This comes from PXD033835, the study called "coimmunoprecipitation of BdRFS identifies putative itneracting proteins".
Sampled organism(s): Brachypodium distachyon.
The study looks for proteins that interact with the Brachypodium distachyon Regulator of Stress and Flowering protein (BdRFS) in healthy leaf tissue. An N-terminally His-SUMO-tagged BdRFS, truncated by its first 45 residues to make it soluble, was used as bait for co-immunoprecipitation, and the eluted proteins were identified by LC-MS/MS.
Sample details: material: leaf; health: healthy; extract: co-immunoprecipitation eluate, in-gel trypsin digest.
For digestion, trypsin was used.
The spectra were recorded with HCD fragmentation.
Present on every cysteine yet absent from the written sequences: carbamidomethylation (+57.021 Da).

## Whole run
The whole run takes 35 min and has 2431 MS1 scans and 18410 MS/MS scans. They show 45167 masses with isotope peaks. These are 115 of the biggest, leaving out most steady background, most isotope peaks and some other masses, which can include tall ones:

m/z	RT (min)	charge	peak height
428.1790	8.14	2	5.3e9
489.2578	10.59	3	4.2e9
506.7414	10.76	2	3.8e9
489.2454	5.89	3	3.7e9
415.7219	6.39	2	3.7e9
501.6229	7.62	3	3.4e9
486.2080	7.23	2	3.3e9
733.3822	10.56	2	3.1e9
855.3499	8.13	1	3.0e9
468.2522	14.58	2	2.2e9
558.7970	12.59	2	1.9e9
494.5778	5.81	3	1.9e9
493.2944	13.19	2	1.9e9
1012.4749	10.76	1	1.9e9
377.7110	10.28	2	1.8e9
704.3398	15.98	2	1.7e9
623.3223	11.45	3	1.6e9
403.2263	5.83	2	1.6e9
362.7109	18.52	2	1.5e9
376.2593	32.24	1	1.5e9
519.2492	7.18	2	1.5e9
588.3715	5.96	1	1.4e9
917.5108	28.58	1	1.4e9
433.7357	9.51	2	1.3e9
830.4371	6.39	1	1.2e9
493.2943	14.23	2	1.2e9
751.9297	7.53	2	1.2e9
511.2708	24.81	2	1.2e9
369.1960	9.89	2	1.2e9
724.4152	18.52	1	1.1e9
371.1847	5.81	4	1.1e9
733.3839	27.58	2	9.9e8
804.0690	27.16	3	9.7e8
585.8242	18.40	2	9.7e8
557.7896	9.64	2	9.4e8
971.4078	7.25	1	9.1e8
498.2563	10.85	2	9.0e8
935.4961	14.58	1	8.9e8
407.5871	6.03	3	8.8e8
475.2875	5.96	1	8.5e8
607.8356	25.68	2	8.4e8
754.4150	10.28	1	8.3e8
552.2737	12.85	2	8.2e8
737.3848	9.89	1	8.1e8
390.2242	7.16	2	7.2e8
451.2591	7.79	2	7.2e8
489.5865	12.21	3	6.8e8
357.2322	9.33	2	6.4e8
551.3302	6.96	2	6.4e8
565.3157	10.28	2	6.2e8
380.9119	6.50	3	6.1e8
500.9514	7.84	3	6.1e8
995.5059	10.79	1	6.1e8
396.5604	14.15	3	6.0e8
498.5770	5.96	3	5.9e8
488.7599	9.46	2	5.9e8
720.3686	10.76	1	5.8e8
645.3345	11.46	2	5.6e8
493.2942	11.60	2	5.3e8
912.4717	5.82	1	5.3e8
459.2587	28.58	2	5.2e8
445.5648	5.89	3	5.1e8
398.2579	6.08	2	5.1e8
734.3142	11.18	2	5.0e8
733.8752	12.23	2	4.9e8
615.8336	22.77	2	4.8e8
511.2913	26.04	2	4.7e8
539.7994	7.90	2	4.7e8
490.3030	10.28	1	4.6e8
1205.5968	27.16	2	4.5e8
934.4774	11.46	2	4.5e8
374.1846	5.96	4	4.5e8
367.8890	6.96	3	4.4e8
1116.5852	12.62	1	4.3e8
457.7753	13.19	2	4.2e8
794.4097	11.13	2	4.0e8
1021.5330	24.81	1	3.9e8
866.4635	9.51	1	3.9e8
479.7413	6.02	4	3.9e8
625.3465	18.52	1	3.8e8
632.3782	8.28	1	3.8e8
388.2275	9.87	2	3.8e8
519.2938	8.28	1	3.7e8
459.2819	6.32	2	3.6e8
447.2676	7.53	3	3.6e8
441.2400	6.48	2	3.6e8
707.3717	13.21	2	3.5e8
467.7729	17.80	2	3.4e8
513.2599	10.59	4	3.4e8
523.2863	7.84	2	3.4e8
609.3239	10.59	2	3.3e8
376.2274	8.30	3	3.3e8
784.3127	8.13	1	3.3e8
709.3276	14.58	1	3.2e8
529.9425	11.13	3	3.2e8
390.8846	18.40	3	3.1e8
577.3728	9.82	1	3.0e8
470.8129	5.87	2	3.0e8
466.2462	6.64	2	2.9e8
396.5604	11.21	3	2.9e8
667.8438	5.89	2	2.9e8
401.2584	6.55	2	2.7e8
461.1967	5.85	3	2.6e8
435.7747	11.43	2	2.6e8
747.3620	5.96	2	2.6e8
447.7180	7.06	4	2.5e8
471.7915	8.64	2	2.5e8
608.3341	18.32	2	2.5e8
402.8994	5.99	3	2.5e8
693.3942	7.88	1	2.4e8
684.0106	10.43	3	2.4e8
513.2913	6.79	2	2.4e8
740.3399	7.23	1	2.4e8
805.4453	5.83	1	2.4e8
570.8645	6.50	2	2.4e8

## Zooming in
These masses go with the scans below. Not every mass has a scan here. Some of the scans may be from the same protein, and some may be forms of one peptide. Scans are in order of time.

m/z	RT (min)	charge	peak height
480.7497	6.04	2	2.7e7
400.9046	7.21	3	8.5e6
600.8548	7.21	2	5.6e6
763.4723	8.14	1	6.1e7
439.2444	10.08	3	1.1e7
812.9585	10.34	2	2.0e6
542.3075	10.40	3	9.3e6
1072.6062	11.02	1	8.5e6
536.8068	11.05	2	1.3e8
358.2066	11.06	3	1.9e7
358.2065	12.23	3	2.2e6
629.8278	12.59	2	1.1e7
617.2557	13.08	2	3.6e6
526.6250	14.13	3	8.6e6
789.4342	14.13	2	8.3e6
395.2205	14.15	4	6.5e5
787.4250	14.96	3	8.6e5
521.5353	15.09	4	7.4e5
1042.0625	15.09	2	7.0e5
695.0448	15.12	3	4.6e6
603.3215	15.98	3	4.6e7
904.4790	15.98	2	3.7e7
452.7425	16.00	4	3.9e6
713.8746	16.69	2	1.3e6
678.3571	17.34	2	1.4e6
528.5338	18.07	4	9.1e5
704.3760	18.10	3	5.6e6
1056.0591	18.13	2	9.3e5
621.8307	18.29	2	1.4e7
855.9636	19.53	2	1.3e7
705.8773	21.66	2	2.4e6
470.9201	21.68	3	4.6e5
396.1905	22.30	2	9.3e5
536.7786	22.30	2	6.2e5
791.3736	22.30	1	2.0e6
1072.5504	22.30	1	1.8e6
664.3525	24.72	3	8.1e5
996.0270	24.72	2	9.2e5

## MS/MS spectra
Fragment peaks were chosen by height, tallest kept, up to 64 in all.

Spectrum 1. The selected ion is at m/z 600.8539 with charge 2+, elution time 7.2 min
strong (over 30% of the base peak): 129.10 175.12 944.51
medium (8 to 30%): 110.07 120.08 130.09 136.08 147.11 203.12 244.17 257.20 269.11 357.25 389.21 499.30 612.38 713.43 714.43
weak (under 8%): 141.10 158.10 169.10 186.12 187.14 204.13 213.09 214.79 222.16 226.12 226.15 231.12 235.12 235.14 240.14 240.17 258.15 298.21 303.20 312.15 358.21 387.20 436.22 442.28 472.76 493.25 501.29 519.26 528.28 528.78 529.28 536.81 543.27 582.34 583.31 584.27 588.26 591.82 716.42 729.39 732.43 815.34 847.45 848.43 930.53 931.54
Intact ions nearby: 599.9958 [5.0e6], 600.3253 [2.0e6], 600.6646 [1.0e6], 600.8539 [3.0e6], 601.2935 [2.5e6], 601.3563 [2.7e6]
Peptide: KKPDVFEPLK - high, 99%
From: Carbonic anhydrase (LOC100834303, A0A0Q3ISW1)
Ion assignments: {"120.08": "imm F", "129.10": "y1-H2O", "130.09": "y1-NH3", "147.11": "y1", "240.17": "b2-NH3", "257.20": "b2", "312.15": "int PDV", "357.25": "y3", "358.21": "b6 2+", "472.76": "y8 2+", "536.81": "y9 2+", "732.43": "y6", "847.45": "y7", "944.51": "y8"}

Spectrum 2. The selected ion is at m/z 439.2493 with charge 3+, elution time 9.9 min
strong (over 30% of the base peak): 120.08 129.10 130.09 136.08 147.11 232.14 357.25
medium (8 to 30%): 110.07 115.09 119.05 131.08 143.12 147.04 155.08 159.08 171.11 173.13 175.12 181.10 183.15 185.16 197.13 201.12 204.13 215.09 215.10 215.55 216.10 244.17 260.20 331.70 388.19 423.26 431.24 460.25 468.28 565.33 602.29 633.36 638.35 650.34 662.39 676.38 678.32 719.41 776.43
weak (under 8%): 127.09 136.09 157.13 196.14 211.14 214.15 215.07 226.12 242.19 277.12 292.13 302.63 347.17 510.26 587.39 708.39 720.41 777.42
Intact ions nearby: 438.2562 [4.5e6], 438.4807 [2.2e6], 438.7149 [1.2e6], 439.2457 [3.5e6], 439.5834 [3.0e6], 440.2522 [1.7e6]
Peptide: DKKPDVFEPLK - medium, 80% or anything else - very low, 20%
From: Carbonic anhydrase (LOC100834303, A0A0Q3ISW1), if the peptide is right
Ion assignments: {"120.08": "imm F", "129.10": "y1-H2O", "130.09": "y1-NH3", "147.11": "y1", "226.12": "b2-H2O", "242.19": "y2-H2O", "260.20": "y2", "357.25": "y3", "468.28": "y4-H2O", "633.36": "y5"}

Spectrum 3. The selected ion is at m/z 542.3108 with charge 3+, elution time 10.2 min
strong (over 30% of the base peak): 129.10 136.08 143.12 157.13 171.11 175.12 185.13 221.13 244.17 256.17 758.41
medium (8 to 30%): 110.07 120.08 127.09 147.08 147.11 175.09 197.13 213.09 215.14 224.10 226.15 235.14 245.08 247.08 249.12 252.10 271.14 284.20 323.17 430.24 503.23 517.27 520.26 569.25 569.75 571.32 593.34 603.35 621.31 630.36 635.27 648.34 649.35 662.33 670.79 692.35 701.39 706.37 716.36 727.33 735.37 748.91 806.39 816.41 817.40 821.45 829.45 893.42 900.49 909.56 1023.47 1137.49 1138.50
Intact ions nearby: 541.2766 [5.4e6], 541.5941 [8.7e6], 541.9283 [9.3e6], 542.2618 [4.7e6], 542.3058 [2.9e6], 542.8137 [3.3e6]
Peptide: KPDVFEPLKAGQAPK - fairly high, 90%
From: Carbonic anhydrase (LOC100834303, A0A0Q3ISW1)
Ion assignments: {"120.08": "imm F", "129.10": "y1-H2O", "147.11": "y1", "226.15": "b2", "244.17": "y2", "323.17": "b3-H2O", "571.32": "y6", "593.34": "y11 2+", "716.36": "b6", "748.91": "y14 2+", "909.56": "y9"}

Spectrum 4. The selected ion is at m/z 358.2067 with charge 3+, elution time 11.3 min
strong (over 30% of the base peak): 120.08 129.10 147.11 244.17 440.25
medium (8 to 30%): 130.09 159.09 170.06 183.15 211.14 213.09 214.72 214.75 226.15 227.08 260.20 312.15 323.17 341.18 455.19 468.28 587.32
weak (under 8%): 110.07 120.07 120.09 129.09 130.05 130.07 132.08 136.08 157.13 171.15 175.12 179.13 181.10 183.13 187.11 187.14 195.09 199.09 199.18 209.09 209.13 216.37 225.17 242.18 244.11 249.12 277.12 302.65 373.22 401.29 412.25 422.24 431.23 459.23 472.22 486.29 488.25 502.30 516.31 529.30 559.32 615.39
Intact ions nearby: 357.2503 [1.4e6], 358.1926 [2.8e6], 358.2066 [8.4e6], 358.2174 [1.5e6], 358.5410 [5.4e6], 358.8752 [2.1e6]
Peptide: KPDVFEPLK - high, 99%
From: Carbonic anhydrase (LOC100834303, A0A0Q3ISW1)
Ion assignments: {"120.08": "imm F", "129.10": "y1-H2O", "130.09": "y1-NH3", "147.11": "y1", "179.13": "y3 2+", "183.15": "int PL-CO", "209.13": "b2-NH3", "211.14": "int PL", "213.09": "int PD", "226.15": "b2", "242.18": "y2-H2O", "249.12": "int FE-CO", "260.20": "y2", "277.12": "int FE", "312.15": "int PDV", "323.17": "b3-H2O", "341.18": "b3", "412.25": "a4", "422.24": "b4-H2O", "440.25": "b4", "459.23": "int PDVF", "468.28": "y4-H2O", "486.29": "y4", "559.32": "a5", "587.32": "b5"}

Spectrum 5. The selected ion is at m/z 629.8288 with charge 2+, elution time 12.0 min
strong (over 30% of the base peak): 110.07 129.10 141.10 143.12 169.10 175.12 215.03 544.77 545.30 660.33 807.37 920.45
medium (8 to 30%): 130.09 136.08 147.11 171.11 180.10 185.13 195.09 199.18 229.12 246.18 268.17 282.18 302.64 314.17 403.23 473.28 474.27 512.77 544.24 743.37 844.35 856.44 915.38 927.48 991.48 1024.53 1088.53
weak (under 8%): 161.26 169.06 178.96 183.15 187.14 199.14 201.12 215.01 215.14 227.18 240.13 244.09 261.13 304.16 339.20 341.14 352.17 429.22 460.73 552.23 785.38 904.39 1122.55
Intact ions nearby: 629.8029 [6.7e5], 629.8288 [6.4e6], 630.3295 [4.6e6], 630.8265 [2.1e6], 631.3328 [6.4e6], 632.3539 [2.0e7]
Peptide: VAPALM(ox)DAAVER - high, 99%
From: Carbonic anhydrase (LOC100834303, A0A0Q3ISW1)
Ion assignments: {"143.12": "a2", "171.11": "b2", "175.12": "y1", "240.13": "int APA", "268.17": "b3", "282.18": "int PAL", "304.16": "y2", "339.20": "b4", "403.23": "y3", "429.22": "int PALM(ox)", "460.73": "y8 2+", "474.27": "y4", "512.77": "y10-CH4SO 2+", "544.24": "int PALM(ox)D", "544.77": "y10 2+", "545.30": "y5", "660.33": "y6", "743.37": "y7-CH4SO", "785.38": "b8", "807.37": "y7", "920.45": "y8", "991.48": "y9", "1088.53": "y10"}

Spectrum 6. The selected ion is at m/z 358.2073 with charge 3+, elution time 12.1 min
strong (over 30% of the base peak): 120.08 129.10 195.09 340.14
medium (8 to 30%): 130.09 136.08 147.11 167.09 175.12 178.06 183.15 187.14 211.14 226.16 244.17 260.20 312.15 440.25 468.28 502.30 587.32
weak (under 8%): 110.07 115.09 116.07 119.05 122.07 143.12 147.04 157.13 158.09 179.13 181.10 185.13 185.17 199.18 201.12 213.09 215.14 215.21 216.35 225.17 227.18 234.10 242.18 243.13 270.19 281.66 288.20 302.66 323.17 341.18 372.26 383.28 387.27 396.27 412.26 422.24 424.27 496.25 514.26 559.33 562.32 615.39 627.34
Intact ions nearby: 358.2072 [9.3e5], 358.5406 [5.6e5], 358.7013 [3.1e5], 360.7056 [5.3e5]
Same precursor as scan 4. The peaks in common include scan 4's b2, b3, b4, b5, y1, y2 and y3 2+.
Peptide: KPDVFEPLK - high, 99%
From: Carbonic anhydrase (LOC100834303, A0A0Q3ISW1)
Ion assignments: {"120.08": "imm F", "129.10": "y1-H2O", "130.09": "y1-NH3", "147.11": "y1", "179.13": "y3 2+", "226.16": "b2", "242.18": "y2-H2O", "260.20": "y2", "323.17": "b3-H2O", "341.18": "b3", "412.26": "a4", "422.24": "b4-H2O", "440.25": "b4", "468.28": "y4-H2O", "559.33": "a5", "587.32": "b5"}

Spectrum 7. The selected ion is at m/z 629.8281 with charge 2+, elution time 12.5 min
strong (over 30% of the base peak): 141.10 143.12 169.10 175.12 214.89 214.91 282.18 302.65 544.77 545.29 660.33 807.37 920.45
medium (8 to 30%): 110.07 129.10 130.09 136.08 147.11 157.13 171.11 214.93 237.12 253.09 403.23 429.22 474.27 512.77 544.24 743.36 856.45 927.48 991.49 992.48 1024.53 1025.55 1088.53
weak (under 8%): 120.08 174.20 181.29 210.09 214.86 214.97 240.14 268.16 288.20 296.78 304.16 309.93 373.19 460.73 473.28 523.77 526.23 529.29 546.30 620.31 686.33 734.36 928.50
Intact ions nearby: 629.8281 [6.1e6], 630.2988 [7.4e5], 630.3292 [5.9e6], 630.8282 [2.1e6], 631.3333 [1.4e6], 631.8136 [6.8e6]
Same precursor as scan 5. The peaks in common include scan 5's y4, y6, y7, y8, y8 2+, y9, y10 and y10 2+.
Peptide: VAPALM(ox)DAAVER - high, 99%
From: Carbonic anhydrase (LOC100834303, A0A0Q3ISW1)
Ion assignments: {"143.12": "a2", "171.11": "b2", "175.12": "y1", "240.14": "int APA", "268.16": "b3", "282.18": "int PAL", "304.16": "y2", "403.23": "y3", "429.22": "int PALM(ox)", "460.73": "y8 2+", "474.27": "y4", "512.77": "y10-CH4SO 2+", "544.24": "int PALM(ox)D", "544.77": "y10 2+", "660.33": "y6", "743.36": "y7-CH4SO", "807.37": "y7", "856.45": "y8-CH4SO", "920.45": "y8", "927.48": "y9-CH4SO", "991.49": "y9", "1088.53": "y10"}

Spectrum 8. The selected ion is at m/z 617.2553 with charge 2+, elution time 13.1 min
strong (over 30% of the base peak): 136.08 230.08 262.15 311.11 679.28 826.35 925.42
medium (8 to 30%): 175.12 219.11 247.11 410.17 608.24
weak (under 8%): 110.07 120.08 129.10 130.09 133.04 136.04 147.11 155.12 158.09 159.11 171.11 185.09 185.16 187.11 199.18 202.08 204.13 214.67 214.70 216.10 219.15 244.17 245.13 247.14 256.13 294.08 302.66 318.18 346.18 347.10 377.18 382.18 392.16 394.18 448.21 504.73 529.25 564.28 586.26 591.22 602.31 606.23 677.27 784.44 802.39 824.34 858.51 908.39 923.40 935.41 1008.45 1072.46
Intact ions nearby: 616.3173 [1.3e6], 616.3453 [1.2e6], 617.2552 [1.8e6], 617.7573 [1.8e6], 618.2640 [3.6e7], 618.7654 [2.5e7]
Peptide: YM(ox)VFACS(-h2o)DSR - fairly high, 85% or YM(ox)VFACSD(-h2o)SR - very low, 5%
Localization is not certain.
From: a variant or close relative of Carbonic anhydrase (LOC100834303, A0A0Q3ISW1)
Ion assignments (top candidate): {"120.08": "imm F", "133.04": "imm C(cam)", "136.08": "imm Y", "158.09": "y1-NH3", "175.12": "y1", "245.13": "y2-NH3", "247.11": "b2-CH4SO", "262.15": "y2", "311.11": "b2", "318.18": "int VFA", "346.18": "b3-CH4SO", "377.18": "y3", "382.18": "a3", "392.16": "b3-H2O", "394.18": "int M(ox)VF", "410.17": "b3", "564.28": "b5-CH4SO", "606.23": "y5", "608.24": "parent-H2O 2+", "677.27": "y6", "824.34": "y7", "923.40": "y8"}

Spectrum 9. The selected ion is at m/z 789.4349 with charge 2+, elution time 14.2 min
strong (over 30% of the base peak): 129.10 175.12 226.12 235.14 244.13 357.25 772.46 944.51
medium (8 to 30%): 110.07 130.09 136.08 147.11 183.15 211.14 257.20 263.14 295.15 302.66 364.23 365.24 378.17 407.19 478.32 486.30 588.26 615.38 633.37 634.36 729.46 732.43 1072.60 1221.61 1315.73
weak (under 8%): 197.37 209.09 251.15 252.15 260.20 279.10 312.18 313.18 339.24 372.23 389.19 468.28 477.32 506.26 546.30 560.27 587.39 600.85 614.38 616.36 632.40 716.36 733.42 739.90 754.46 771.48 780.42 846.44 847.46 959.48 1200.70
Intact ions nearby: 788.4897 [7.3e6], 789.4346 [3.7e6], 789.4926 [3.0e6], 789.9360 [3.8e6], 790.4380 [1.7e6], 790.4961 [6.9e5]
Against scan 1, the neutral mass is about 377.16 Da heavier. Recurring here: scan 1's y1, y3, y6, y7 and y8. Moved by the same mass: that scan's b2 to 634.36 (b5 here).
Peptide: VYDKKPDVFEPLK - high, 99%
From: Carbonic anhydrase (LOC100834303, A0A0Q3ISW1)
Ion assignments: {"129.10": "y1-H2O", "130.09": "y1-NH3", "136.08": "imm Y", "147.11": "y1", "183.15": "int PL-CO", "211.14": "int PL", "235.14": "a2", "244.13": "int DK", "257.20": "int KK", "260.20": "y2", "263.14": "b2", "279.10": "int YD", "339.24": "y3-H2O", "357.25": "y3", "372.23": "int DKK", "378.17": "b3", "407.19": "int YDK", "468.28": "y4-H2O", "486.30": "y4", "506.26": "b4", "588.26": "int PDVFE", "600.85": "y10 2+", "634.36": "b5", "732.43": "y6", "739.90": "y12 2+", "780.42": "parent-H2O 2+", "846.44": "b7", "847.46": "y7", "944.51": "y8", "1072.60": "y9", "1200.70": "y10", "1221.61": "b10", "1315.73": "y11"}

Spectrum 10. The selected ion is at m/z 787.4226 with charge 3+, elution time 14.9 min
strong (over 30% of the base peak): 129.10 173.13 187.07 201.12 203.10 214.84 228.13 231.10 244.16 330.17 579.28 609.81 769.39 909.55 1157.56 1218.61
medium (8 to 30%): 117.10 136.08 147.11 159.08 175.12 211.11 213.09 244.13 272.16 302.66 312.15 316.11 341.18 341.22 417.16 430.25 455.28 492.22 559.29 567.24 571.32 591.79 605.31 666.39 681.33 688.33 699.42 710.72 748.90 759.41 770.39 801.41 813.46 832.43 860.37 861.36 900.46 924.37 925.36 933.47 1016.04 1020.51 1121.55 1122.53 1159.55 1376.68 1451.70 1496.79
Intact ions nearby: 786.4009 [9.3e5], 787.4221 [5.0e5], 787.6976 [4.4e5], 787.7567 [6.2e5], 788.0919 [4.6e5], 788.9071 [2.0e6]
Compared with scan 3, this peptide measures about 735.34 Da heavier. Shared peaks include that scan's y1, y2, y6, y9 and y14 2+. Moved by the same mass: scan 3's b6 to 1451.70 (b12 here).
Peptide: TEVYDKKPDVFEPLKAGQAPK - fairly high, 90%
From: Carbonic anhydrase (LOC100834303, A0A0Q3ISW1)
Ion assignments: {"129.10": "y1-H2O", "136.08": "imm Y", "147.11": "y1", "203.10": "a2", "213.09": "b2-H2O", "231.10": "b2", "244.16": "y2", "312.15": "b3-H2O", "330.17": "b3", "341.18": "int KPD", "455.28": "y9 2+", "571.32": "y6", "579.28": "b10-H2O 2+", "699.42": "y7", "748.90": "y14 2+", "909.55": "y9", "1016.04": "y18 2+", "1157.56": "b10-H2O", "1451.70": "b12", "1496.79": "y14"}

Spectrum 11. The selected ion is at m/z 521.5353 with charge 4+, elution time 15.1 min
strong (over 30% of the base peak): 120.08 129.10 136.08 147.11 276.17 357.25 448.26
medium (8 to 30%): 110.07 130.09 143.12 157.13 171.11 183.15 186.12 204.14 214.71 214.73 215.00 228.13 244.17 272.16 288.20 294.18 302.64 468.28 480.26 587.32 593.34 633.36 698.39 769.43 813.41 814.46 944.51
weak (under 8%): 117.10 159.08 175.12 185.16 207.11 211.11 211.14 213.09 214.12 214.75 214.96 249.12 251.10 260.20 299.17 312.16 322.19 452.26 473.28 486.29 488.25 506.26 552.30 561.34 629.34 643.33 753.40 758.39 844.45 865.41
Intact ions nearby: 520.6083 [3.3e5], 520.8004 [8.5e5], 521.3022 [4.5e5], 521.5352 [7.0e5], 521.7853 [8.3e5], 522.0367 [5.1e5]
Relative to scan 9, this peptide measures about 505.26 Da heavier. The peaks in common include scan 9's y1, y2, y3, y4 and y8.
Peptide: FKTEVYDKKPDVFEPLK - high, 99%
From: Carbonic anhydrase (LOC100834303, A0A0Q3ISW1)
Ion assignments: {"120.08": "imm F", "129.10": "y1-H2O", "130.09": "y1-NH3", "136.08": "imm Y", "147.11": "y1", "260.20": "y2", "276.17": "b2", "312.16": "int PDV", "357.25": "y3", "468.28": "y4-H2O", "486.29": "y4", "488.25": "b4-H2O", "506.26": "b4", "587.32": "b5-H2O", "633.36": "y5", "865.41": "b7-H2O", "944.51": "y8"}

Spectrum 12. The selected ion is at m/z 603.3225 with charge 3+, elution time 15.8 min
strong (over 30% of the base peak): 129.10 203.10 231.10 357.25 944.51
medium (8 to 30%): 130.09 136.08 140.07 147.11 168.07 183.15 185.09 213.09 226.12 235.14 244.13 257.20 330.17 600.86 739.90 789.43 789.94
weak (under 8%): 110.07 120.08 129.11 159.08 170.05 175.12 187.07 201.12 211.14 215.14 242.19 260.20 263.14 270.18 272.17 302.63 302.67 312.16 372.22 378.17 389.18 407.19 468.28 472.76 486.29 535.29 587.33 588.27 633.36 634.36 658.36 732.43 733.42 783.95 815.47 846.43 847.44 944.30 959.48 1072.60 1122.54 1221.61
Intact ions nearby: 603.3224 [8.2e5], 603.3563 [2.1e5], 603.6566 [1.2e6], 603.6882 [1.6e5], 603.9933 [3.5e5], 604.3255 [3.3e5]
Against scan 9, this peptide measures about 230.09 Da heavier. Shared peaks include scan 9's y2, y3, y4, y6, y8, y9, y10 2+ and y12 2+.
Peptide: TEVYDKKPDVFEPLK - high, 99%
From: Carbonic anhydrase (LOC100834303, A0A0Q3ISW1)
Ion assignments: {"120.08": "imm F", "129.10": "y1-H2O", "130.09": "y1-NH3", "136.08": "imm Y", "147.11": "y1", "183.15": "int PL-CO", "203.10": "a2", "211.14": "int PL", "213.09": "b2-H2O", "231.10": "b2", "235.14": "int VY-CO", "242.19": "y2-H2O", "244.13": "int DK", "257.20": "int KK", "260.20": "y2", "263.14": "int VY", "312.16": "b3-H2O", "330.17": "b3", "357.25": "y3", "372.22": "int DKK", "378.17": "int VYD", "407.19": "int YDK", "468.28": "y4-H2O", "472.76": "y8 2+", "486.29": "y4", "588.27": "int PDVFE", "600.86": "y10 2+", "633.36": "y5", "658.36": "y11 2+", "732.43": "y6", "739.90": "y12 2+", "789.43": "y13 2+", "789.94": "y13 2+ isotope", "846.43": "b7-H2O", "944.51": "y8", "1072.60": "y9"}

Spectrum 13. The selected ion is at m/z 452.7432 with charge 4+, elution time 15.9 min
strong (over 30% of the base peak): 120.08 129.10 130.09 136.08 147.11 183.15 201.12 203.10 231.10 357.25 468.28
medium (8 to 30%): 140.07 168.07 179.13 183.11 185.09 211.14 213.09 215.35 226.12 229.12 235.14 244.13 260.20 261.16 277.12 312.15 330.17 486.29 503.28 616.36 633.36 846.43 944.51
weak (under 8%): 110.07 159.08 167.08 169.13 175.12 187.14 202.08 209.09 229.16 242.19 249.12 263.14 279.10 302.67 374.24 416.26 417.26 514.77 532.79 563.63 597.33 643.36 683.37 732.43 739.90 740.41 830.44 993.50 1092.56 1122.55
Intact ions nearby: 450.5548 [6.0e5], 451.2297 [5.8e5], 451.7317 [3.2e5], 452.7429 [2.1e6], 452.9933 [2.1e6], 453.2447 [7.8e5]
Same neutral mass as scan 12, in a different charge state and at about the same time. The peaks in common include that scan's y1, y2, y3, y4, y5, y6, y8 and y12 2+.
Peptide: TEVYDKKPDVFEPLK - high, 99%
From: Carbonic anhydrase (LOC100834303, A0A0Q3ISW1)
Ion assignments: {"120.08": "imm F", "129.10": "y1-H2O", "130.09": "y1-NH3", "136.08": "imm Y", "147.11": "y1", "179.13": "y3 2+", "183.15": "int PL-CO", "201.12": "int EV-CO", "203.10": "a2", "211.14": "int PL", "213.09": "b2-H2O", "229.12": "int EV", "231.10": "b2", "235.14": "int VY-CO", "242.19": "y2-H2O", "244.13": "int DK", "249.12": "int FE-CO", "260.20": "y2", "263.14": "int VY", "277.12": "int FE", "279.10": "int YD", "312.15": "b3-H2O", "330.17": "b3", "357.25": "y3", "468.28": "y4-H2O", "486.29": "y4", "633.36": "y5", "732.43": "y6", "739.90": "y12 2+", "830.44": "y7-NH3", "846.43": "b7-H2O", "944.51": "y8"}
Probable second peptide in the scan: SNLKPVTLELGGK (3+, m/z 452.60): b2 202.08, y3 261.16, y4 374.24, y5 503.28, y6 616.36

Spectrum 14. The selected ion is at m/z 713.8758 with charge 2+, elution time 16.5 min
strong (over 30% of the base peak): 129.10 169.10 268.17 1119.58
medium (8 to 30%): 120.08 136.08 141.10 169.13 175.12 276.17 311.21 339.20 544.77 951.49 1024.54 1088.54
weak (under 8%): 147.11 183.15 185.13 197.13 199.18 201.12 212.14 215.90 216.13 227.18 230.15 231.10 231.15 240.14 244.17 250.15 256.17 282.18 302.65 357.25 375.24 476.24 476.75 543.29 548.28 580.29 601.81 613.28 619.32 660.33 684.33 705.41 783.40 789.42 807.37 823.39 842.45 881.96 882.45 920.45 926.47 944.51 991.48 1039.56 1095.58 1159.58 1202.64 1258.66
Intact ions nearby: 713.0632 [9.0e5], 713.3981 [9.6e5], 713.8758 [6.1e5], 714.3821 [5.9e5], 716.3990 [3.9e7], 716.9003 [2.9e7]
Against scan 5, this peptide measures about 168.09 Da heavier. Shared peaks include scan 5's y1, y6, y7, y8, y10 and y10 2+. Moved by the same mass: that scan's b2 to 339.20 (b4 here), y9 to 1159.58 (y11 here).
Peptide: APVAPALM(ox)DAAVER - high, 99%
From: Carbonic anhydrase (LOC100834303, A0A0Q3ISW1)
Ion assignments: {"141.10": "a2", "169.10": "b2", "175.12": "y1", "240.14": "int APA", "250.15": "b3-H2O", "268.17": "b3", "282.18": "int PAL", "311.21": "a4", "339.20": "b4", "544.77": "y10 2+", "580.29": "y11 2+", "660.33": "y6", "807.37": "y7", "920.45": "y8", "1024.54": "y10-CH4SO", "1088.54": "y10", "1095.58": "y11-CH4SO", "1159.58": "y11"}

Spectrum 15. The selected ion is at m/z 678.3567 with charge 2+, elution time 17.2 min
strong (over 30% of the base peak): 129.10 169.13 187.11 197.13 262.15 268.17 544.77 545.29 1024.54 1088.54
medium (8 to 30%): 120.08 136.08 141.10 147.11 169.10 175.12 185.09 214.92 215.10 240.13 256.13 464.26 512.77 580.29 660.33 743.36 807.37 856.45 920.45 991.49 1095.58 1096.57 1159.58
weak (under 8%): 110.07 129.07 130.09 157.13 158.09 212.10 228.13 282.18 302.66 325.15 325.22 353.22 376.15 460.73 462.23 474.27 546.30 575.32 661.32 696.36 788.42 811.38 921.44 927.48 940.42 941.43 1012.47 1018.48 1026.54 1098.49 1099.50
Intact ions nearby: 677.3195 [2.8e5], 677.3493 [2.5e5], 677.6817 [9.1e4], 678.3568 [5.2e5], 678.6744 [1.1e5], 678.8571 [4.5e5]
Against scan 14, the neutral mass is about 71.04 Da lighter. Recurring here: scan 14's y1, y6, y7, y8, y10, y10 2+, y11 and y11 2+. Moved by the same mass: that scan's b3 to 197.13 (b2 here), b4 to 268.17 (b3 here).
Peptide: PVAPALM(ox)DAAVER - high, 99%
From: Carbonic anhydrase (LOC100834303, A0A0Q3ISW1)
Ion assignments: {"141.10": "int AP-CO", "158.09": "y1-NH3", "169.10": "int AP", "169.13": "a2", "175.12": "y1", "197.13": "b2", "240.13": "int APA", "268.17": "b3", "282.18": "int PAL", "353.22": "int APAL", "460.73": "y8 2+", "474.27": "y4", "512.77": "y10-CH4SO 2+", "544.77": "y10 2+", "580.29": "y11 2+", "660.33": "y6", "743.36": "y7-CH4SO", "807.37": "y7", "856.45": "y8-CH4SO", "920.45": "y8", "991.49": "y9", "1024.54": "y10-CH4SO", "1088.54": "y10", "1095.58": "y11-CH4SO", "1159.58": "y11"}

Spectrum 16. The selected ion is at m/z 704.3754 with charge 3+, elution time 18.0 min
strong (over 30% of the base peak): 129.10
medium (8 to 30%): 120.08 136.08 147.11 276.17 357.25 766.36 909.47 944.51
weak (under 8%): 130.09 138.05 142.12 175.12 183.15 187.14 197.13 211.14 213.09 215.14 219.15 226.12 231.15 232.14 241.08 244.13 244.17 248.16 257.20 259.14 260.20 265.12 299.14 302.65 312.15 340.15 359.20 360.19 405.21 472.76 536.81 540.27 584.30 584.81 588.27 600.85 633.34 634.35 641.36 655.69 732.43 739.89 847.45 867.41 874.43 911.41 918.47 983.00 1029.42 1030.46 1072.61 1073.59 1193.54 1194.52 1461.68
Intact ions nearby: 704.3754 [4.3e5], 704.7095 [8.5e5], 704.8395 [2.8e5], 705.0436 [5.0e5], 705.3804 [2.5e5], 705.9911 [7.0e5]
Compared with scan 11, the neutral mass is about 27.99 Da heavier. Recurring here: scan 11's b2, y1, y2, y3 and y8.
Peptide: FKT(fo)EVYDKKPDVFEPLK - fairly high, 85% or anything else - very low, 15%
From: Carbonic anhydrase (LOC100834303, A0A0Q3ISW1)
Ion assignments: {"120.08": "imm F", "129.10": "y1-H2O", "130.09": "y1-NH3", "136.08": "imm Y", "147.11": "y1", "183.15": "int PL-CO", "211.14": "int PL", "213.09": "int PD", "244.13": "int DK", "257.20": "int KK", "259.14": "b2-NH3", "260.20": "y2", "276.17": "b2", "312.15": "int PDV", "357.25": "y3", "405.21": "b3", "472.76": "y8 2+", "536.81": "y9 2+", "584.30": "b9 2+", "584.81": "b9 2+ isotope", "588.27": "int PDVFE", "600.85": "y10 2+", "732.43": "y6", "847.45": "y7", "909.47": "y15-H2O 2+", "911.41": "b7", "918.47": "y15 2+", "944.51": "y8", "983.00": "b16 2+", "1072.61": "y9"}

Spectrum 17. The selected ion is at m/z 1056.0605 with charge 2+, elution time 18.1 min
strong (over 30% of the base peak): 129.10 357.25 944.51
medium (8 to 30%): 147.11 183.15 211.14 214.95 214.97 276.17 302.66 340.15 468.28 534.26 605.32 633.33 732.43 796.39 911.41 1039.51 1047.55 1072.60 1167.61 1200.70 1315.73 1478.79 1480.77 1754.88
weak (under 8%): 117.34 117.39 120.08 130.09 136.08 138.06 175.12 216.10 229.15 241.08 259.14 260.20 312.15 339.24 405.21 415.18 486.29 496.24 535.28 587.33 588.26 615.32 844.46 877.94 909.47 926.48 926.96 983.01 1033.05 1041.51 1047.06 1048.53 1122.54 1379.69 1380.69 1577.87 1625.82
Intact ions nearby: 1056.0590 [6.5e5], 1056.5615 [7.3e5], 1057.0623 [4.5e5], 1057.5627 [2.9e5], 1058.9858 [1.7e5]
The same neutral mass as scan 16, in a different charge state and at about the same time. The peaks in common include that scan's b7, b16 2+, y1, y2, y3, y6, y8 and y9.
Peptide: FKT(fo)EVYDKKPDVFEPLK - fairly high, 90%
From: Carbonic anhydrase (LOC100834303, A0A0Q3ISW1)
Ion assignments: {"120.08": "imm F", "129.10": "y1-H2O", "130.09": "y1-NH3", "136.08": "imm Y", "147.11": "y1", "183.15": "int PL-CO", "211.14": "int PL", "259.14": "b2-NH3", "260.20": "y2", "276.17": "b2", "312.15": "int PDV", "339.24": "y3-H2O", "357.25": "y3", "405.21": "b3", "468.28": "y4-H2O", "486.29": "y4", "534.26": "b4", "615.32": "b5-H2O", "633.33": "b5", "732.43": "y6", "796.39": "b6", "877.94": "b14 2+", "909.47": "y15-H2O 2+", "911.41": "b7", "944.51": "y8", "983.01": "b16 2+", "1039.51": "b8", "1047.06": "parent-H2O 2+", "1047.55": "parent-NH3 2+", "1072.60": "y9", "1167.61": "b9", "1200.70": "y10", "1315.73": "y11", "1379.69": "b11", "1380.69": "b11 isotope", "1478.79": "y12", "1577.87": "y13", "1625.82": "b13", "1754.88": "b14"}

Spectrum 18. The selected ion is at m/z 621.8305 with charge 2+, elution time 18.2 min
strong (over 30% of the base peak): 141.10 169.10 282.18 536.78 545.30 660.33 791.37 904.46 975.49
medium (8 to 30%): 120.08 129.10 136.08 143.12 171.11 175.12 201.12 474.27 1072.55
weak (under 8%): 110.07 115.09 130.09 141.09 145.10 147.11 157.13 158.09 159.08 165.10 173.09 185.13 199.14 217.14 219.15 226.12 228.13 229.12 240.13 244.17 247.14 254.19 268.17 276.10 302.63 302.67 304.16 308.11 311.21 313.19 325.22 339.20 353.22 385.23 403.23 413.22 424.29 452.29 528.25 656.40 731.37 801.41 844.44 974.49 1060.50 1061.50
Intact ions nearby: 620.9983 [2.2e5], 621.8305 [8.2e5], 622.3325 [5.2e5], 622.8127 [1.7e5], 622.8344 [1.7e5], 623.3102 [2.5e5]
Compared with scan 7, this peptide measures about 16.00 Da lighter. The peaks in common include scan 7's b2, b3, y1, y2, y3, y4 and y6. Shifted by that mass, divided by the ion's charge: scan 7's y7 to 791.37, y8 to 904.46, y9 to 975.49, y10 to 1072.55, y10 2+ to 536.78.
Peptide: VAPALMDAAVER - high, 99%
From: Carbonic anhydrase (LOC100834303, A0A0Q3ISW1)
Ion assignments: {"141.10": "int AP-CO", "143.12": "a2", "157.13": "int AL-CO", "158.09": "y1-NH3", "169.10": "int AP", "171.11": "b2", "175.12": "y1", "185.13": "int AL", "201.12": "int VE-CO", "229.12": "int VE", "240.13": "int APA", "268.17": "b3", "282.18": "int PAL", "304.16": "y2", "311.21": "a4", "339.20": "b4", "353.22": "int APAL", "403.23": "y3", "413.22": "int PALM", "424.29": "a5", "452.29": "b5", "474.27": "y4", "528.25": "int PALMD", "536.78": "y10 2+", "545.30": "y5", "660.33": "y6", "791.37": "y7", "904.46": "y8", "975.49": "y9", "1072.55": "y10"}

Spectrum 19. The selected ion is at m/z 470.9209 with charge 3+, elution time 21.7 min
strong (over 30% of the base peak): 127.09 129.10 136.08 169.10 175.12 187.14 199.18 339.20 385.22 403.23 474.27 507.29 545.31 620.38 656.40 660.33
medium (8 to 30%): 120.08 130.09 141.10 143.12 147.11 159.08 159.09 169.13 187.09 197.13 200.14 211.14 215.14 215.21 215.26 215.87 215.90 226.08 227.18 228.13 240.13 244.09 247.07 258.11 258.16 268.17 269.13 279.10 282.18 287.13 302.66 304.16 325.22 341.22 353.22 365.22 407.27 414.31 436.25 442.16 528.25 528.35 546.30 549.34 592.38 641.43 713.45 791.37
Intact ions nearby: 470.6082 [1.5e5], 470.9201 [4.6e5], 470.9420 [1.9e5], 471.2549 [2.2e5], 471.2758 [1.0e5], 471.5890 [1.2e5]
Relative to scan 14, this peptide measures about 16.00 Da lighter. Shared peaks include that scan's b2, b3, b4, y1 and y6. Shifted by that mass: that scan's y7 to 791.37.
Peptide: APVAPALMDAAVER - high, 99%
From: Carbonic anhydrase (LOC100834303, A0A0Q3ISW1)
Ion assignments: {"141.10": "a2", "169.10": "b2", "175.12": "y1", "240.13": "int APA", "258.11": "int DAA", "268.17": "b3", "282.18": "int PAL", "287.13": "y2-NH3", "304.16": "y2", "339.20": "b4", "353.22": "int APAL", "365.22": "int PVAP", "385.22": "y3-H2O", "403.23": "y3", "436.25": "b5", "474.27": "y4", "507.29": "b6", "528.25": "int PALMD", "545.31": "y5", "549.34": "int PVAPAL", "592.38": "a7", "620.38": "b7", "660.33": "y6", "791.37": "y7"}

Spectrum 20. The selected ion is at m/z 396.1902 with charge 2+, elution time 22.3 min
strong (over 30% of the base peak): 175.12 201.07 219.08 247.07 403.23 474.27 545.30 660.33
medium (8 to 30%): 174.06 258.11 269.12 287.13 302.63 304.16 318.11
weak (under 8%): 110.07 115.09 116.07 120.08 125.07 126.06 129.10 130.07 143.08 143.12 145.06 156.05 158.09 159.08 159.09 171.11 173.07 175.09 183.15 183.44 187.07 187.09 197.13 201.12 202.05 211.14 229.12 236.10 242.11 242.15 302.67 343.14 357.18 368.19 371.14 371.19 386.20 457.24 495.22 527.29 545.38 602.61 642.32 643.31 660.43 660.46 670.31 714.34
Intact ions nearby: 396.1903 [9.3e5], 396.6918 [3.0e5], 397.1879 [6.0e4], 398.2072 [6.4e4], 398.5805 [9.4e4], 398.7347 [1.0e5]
Compared with scan 18, this peptide measures about 451.28 Da lighter. Shared peaks include that scan's y1, y2, y3, y4, y5 and y6.
Peptide: MDAAVER - high, 99%
From: Carbonic anhydrase (LOC100834303, A0A0Q3ISW1)
Ion assignments: {"115.09": "int AA-CO", "143.08": "int AA", "143.12": "int AV-CO", "158.09": "y1-NH3", "159.08": "int DA-CO", "171.11": "int AV", "175.12": "y1", "187.07": "int DA", "201.12": "int VE-CO", "219.08": "a2", "229.12": "int VE", "242.15": "int AAV", "247.07": "b2", "258.11": "int DAA", "287.13": "y2-NH3", "304.16": "y2", "318.11": "b3", "357.18": "int DAAV", "371.14": "b4-H2O", "386.20": "y3-NH3", "403.23": "y3", "457.24": "y4-NH3", "474.27": "y4", "527.29": "y5-H2O", "545.30": "y5", "642.32": "y6-H2O", "660.33": "y6"}

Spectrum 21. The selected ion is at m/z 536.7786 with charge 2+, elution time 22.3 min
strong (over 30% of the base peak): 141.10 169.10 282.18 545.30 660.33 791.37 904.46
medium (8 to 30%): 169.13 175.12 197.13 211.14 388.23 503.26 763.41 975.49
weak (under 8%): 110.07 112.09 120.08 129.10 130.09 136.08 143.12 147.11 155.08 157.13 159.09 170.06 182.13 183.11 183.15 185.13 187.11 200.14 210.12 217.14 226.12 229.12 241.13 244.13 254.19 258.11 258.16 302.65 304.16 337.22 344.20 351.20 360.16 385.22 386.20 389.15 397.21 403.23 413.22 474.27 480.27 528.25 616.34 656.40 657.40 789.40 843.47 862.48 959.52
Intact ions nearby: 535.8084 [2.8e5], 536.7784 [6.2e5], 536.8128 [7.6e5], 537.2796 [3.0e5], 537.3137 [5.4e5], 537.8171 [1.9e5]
Relative to scan 18, the neutral mass is about 170.10 Da lighter. The peaks in common include scan 18's y2, y3, y4, y5, y6, y7, y8 and y9. Shifted by that mass: scan 18's b4 to 169.10 (b2 here), b5 to 282.18 (b3 here).
Peptide: PALMDAAVER - high, 99%
From: Carbonic anhydrase (LOC100834303, A0A0Q3ISW1)
Ion assignments: {"112.09": "imm R-NH3", "141.10": "a2", "157.13": "int AL-CO", "169.10": "b2", "175.12": "y1", "185.13": "int AL", "229.12": "int VE", "254.19": "a3", "258.11": "int DAA", "282.18": "b3", "304.16": "y2", "360.16": "int LMD", "385.22": "a4", "386.20": "y3-NH3", "403.23": "y3", "413.22": "b4", "474.27": "y4", "528.25": "b5", "545.30": "y5", "660.33": "y6", "791.37": "y7", "904.46": "y8", "975.49": "y9"}

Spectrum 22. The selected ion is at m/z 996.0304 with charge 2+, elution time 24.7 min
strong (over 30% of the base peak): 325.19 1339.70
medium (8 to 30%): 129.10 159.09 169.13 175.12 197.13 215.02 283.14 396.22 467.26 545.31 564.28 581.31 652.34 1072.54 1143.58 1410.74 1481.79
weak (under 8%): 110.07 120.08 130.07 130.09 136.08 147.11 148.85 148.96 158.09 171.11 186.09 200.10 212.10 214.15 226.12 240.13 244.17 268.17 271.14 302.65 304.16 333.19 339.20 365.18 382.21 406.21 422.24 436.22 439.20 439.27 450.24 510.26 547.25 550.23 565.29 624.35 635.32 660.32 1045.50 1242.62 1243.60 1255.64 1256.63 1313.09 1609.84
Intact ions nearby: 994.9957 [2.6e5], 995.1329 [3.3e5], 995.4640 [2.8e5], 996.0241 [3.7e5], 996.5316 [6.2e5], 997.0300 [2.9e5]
Relative to scan 19, the neutral mass is about 580.31 Da heavier. The peaks in common include that scan's y1, y2, y5 and y6.
Peptide: NAPVQAAPVAPALMDAAVER - high, 99%
From: Carbonic anhydrase (LOC100834303, A0A0Q3ISW1)
Ion assignments: {"158.09": "a2", "169.13": "int PV-CO", "171.11": "int VA", "175.12": "y1", "186.09": "b2", "197.13": "int PV", "200.10": "int QA", "240.13": "int AAP", "268.17": "int APV", "271.14": "int QAA", "283.14": "b3", "304.16": "y2", "325.19": "int PVQ", "339.20": "int AAPV", "365.18": "b4-NH3", "382.21": "b4", "396.22": "int APVQ", "467.26": "int PVQAA", "510.26": "b5", "545.31": "y5", "564.28": "b6-NH3", "581.31": "b6", "624.35": "a7", "635.32": "b7-NH3", "652.34": "b7", "660.32": "y6", "1072.54": "y10", "1143.58": "y11", "1339.70": "y13", "1410.74": "y14", "1481.79": "y15", "1609.84": "y16"}

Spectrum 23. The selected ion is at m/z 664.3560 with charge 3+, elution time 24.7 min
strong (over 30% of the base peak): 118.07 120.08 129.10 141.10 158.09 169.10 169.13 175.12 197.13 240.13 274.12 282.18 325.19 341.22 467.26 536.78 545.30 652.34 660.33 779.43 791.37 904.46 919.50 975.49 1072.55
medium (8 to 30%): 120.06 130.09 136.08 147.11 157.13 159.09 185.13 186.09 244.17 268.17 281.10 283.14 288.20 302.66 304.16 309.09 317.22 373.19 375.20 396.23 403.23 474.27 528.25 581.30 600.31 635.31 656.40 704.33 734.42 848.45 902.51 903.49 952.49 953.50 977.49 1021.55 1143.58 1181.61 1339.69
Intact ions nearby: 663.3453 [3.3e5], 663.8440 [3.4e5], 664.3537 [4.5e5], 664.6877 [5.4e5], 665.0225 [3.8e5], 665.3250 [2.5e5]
Same neutral mass as scan 22, in a different charge state and at about the same time. Shared peaks include scan 22's b7, y1, y2, y5, y6, y10, y11 and y13.
Peptide: NAPVQAAPVAPALMDAAVER - high, 99%
From: Carbonic anhydrase (LOC100834303, A0A0Q3ISW1)
Ion assignments: {"141.10": "int AP-CO", "157.13": "int AL-CO", "158.09": "a2", "169.10": "int AP", "169.13": "int PV-CO", "175.12": "y1", "185.13": "int AL", "186.09": "b2", "197.13": "int PV", "240.13": "int AAP", "268.17": "int APV", "282.18": "int PAL", "283.14": "b3", "304.16": "y2", "325.19": "int PVQ", "396.23": "int APVQ", "403.23": "y3", "467.26": "int PVQAA", "474.27": "y4", "536.78": "y10 2+", "545.30": "y5", "581.30": "b6", "635.31": "b7-NH3", "652.34": "b7", "660.33": "y6", "791.37": "y7", "848.45": "b9", "903.49": "y18 2+", "904.46": "y8", "919.50": "b10", "975.49": "y9", "1072.55": "y10", "1143.58": "y11", "1339.69": "y13"}

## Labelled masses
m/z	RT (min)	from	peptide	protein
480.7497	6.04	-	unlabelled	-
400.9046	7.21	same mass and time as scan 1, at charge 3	KKPDVFEPLK	Carbonic anhydrase (A0A0Q3ISW1)
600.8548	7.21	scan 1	KKPDVFEPLK	Carbonic anhydrase (A0A0Q3ISW1)
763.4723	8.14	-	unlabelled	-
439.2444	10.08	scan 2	DKKPDVFEPLK (uncertain)	Carbonic anhydrase (A0A0Q3ISW1), if the peptide is right
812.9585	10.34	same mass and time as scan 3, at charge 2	KPDVFEPLKAGQAPK	Carbonic anhydrase (A0A0Q3ISW1)
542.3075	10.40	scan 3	KPDVFEPLKAGQAPK	Carbonic anhydrase (A0A0Q3ISW1)
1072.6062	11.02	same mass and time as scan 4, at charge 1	KPDVFEPLK	Carbonic anhydrase (A0A0Q3ISW1)
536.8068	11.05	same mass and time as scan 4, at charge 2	KPDVFEPLK	Carbonic anhydrase (A0A0Q3ISW1)
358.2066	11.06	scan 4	KPDVFEPLK	Carbonic anhydrase (A0A0Q3ISW1)
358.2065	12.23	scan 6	KPDVFEPLK	Carbonic anhydrase (A0A0Q3ISW1)
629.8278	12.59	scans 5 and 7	VAPALM(ox)DAAVER	Carbonic anhydrase (A0A0Q3ISW1)
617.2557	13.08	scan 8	YM(ox)VFACS(-h2o)DSR (site uncertain)	a variant or close relative of Carbonic anhydrase (A0A0Q3ISW1)
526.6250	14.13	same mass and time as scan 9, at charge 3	VYDKKPDVFEPLK	Carbonic anhydrase (A0A0Q3ISW1)
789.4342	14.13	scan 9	VYDKKPDVFEPLK	Carbonic anhydrase (A0A0Q3ISW1)
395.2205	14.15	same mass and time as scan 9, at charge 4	VYDKKPDVFEPLK	Carbonic anhydrase (A0A0Q3ISW1)
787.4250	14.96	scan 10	TEVYDKKPDVFEPLKAGQAPK	Carbonic anhydrase (A0A0Q3ISW1)
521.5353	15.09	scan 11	FKTEVYDKKPDVFEPLK	Carbonic anhydrase (A0A0Q3ISW1)
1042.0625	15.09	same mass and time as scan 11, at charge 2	FKTEVYDKKPDVFEPLK	Carbonic anhydrase (A0A0Q3ISW1)
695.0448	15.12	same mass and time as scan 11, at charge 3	FKTEVYDKKPDVFEPLK	Carbonic anhydrase (A0A0Q3ISW1)
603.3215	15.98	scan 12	TEVYDKKPDVFEPLK	Carbonic anhydrase (A0A0Q3ISW1)
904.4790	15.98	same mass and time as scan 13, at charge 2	TEVYDKKPDVFEPLK	Carbonic anhydrase (A0A0Q3ISW1)
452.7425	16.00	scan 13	TEVYDKKPDVFEPLK	Carbonic anhydrase (A0A0Q3ISW1)
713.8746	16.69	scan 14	APVAPALM(ox)DAAVER	Carbonic anhydrase (A0A0Q3ISW1)
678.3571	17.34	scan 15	PVAPALM(ox)DAAVER	Carbonic anhydrase (A0A0Q3ISW1)
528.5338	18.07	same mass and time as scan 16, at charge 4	FKT(fo)EVYDKKPDVFEPLK	Carbonic anhydrase (A0A0Q3ISW1)
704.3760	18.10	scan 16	FKT(fo)EVYDKKPDVFEPLK	Carbonic anhydrase (A0A0Q3ISW1)
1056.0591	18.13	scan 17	FKT(fo)EVYDKKPDVFEPLK	Carbonic anhydrase (A0A0Q3ISW1)
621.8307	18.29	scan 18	VAPALMDAAVER	Carbonic anhydrase (A0A0Q3ISW1)
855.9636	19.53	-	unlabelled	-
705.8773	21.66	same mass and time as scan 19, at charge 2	APVAPALMDAAVER	Carbonic anhydrase (A0A0Q3ISW1)
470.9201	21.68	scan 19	APVAPALMDAAVER	Carbonic anhydrase (A0A0Q3ISW1)
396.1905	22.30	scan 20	MDAAVER	Carbonic anhydrase (A0A0Q3ISW1)
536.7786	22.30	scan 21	PALMDAAVER	Carbonic anhydrase (A0A0Q3ISW1)
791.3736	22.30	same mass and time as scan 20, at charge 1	MDAAVER	Carbonic anhydrase (A0A0Q3ISW1)
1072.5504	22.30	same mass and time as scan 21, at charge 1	PALMDAAVER	Carbonic anhydrase (A0A0Q3ISW1)
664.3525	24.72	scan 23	NAPVQAAPVAPALMDAAVER	Carbonic anhydrase (A0A0Q3ISW1)
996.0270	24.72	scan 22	NAPVQAAPVAPALMDAAVER	Carbonic anhydrase (A0A0Q3ISW1)

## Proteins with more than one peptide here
- Scans 1, 3, 4, 5, 6, 7, 8, 9, 10, 11, 12, 13, 14, 15, 16, 17, 18, 19, 20, 21, 22 and 23: 14 peptides of Carbonic anhydrase (LOC100834303, A0A0Q3ISW1) or of its close relatives. Scan 2 may belong here too.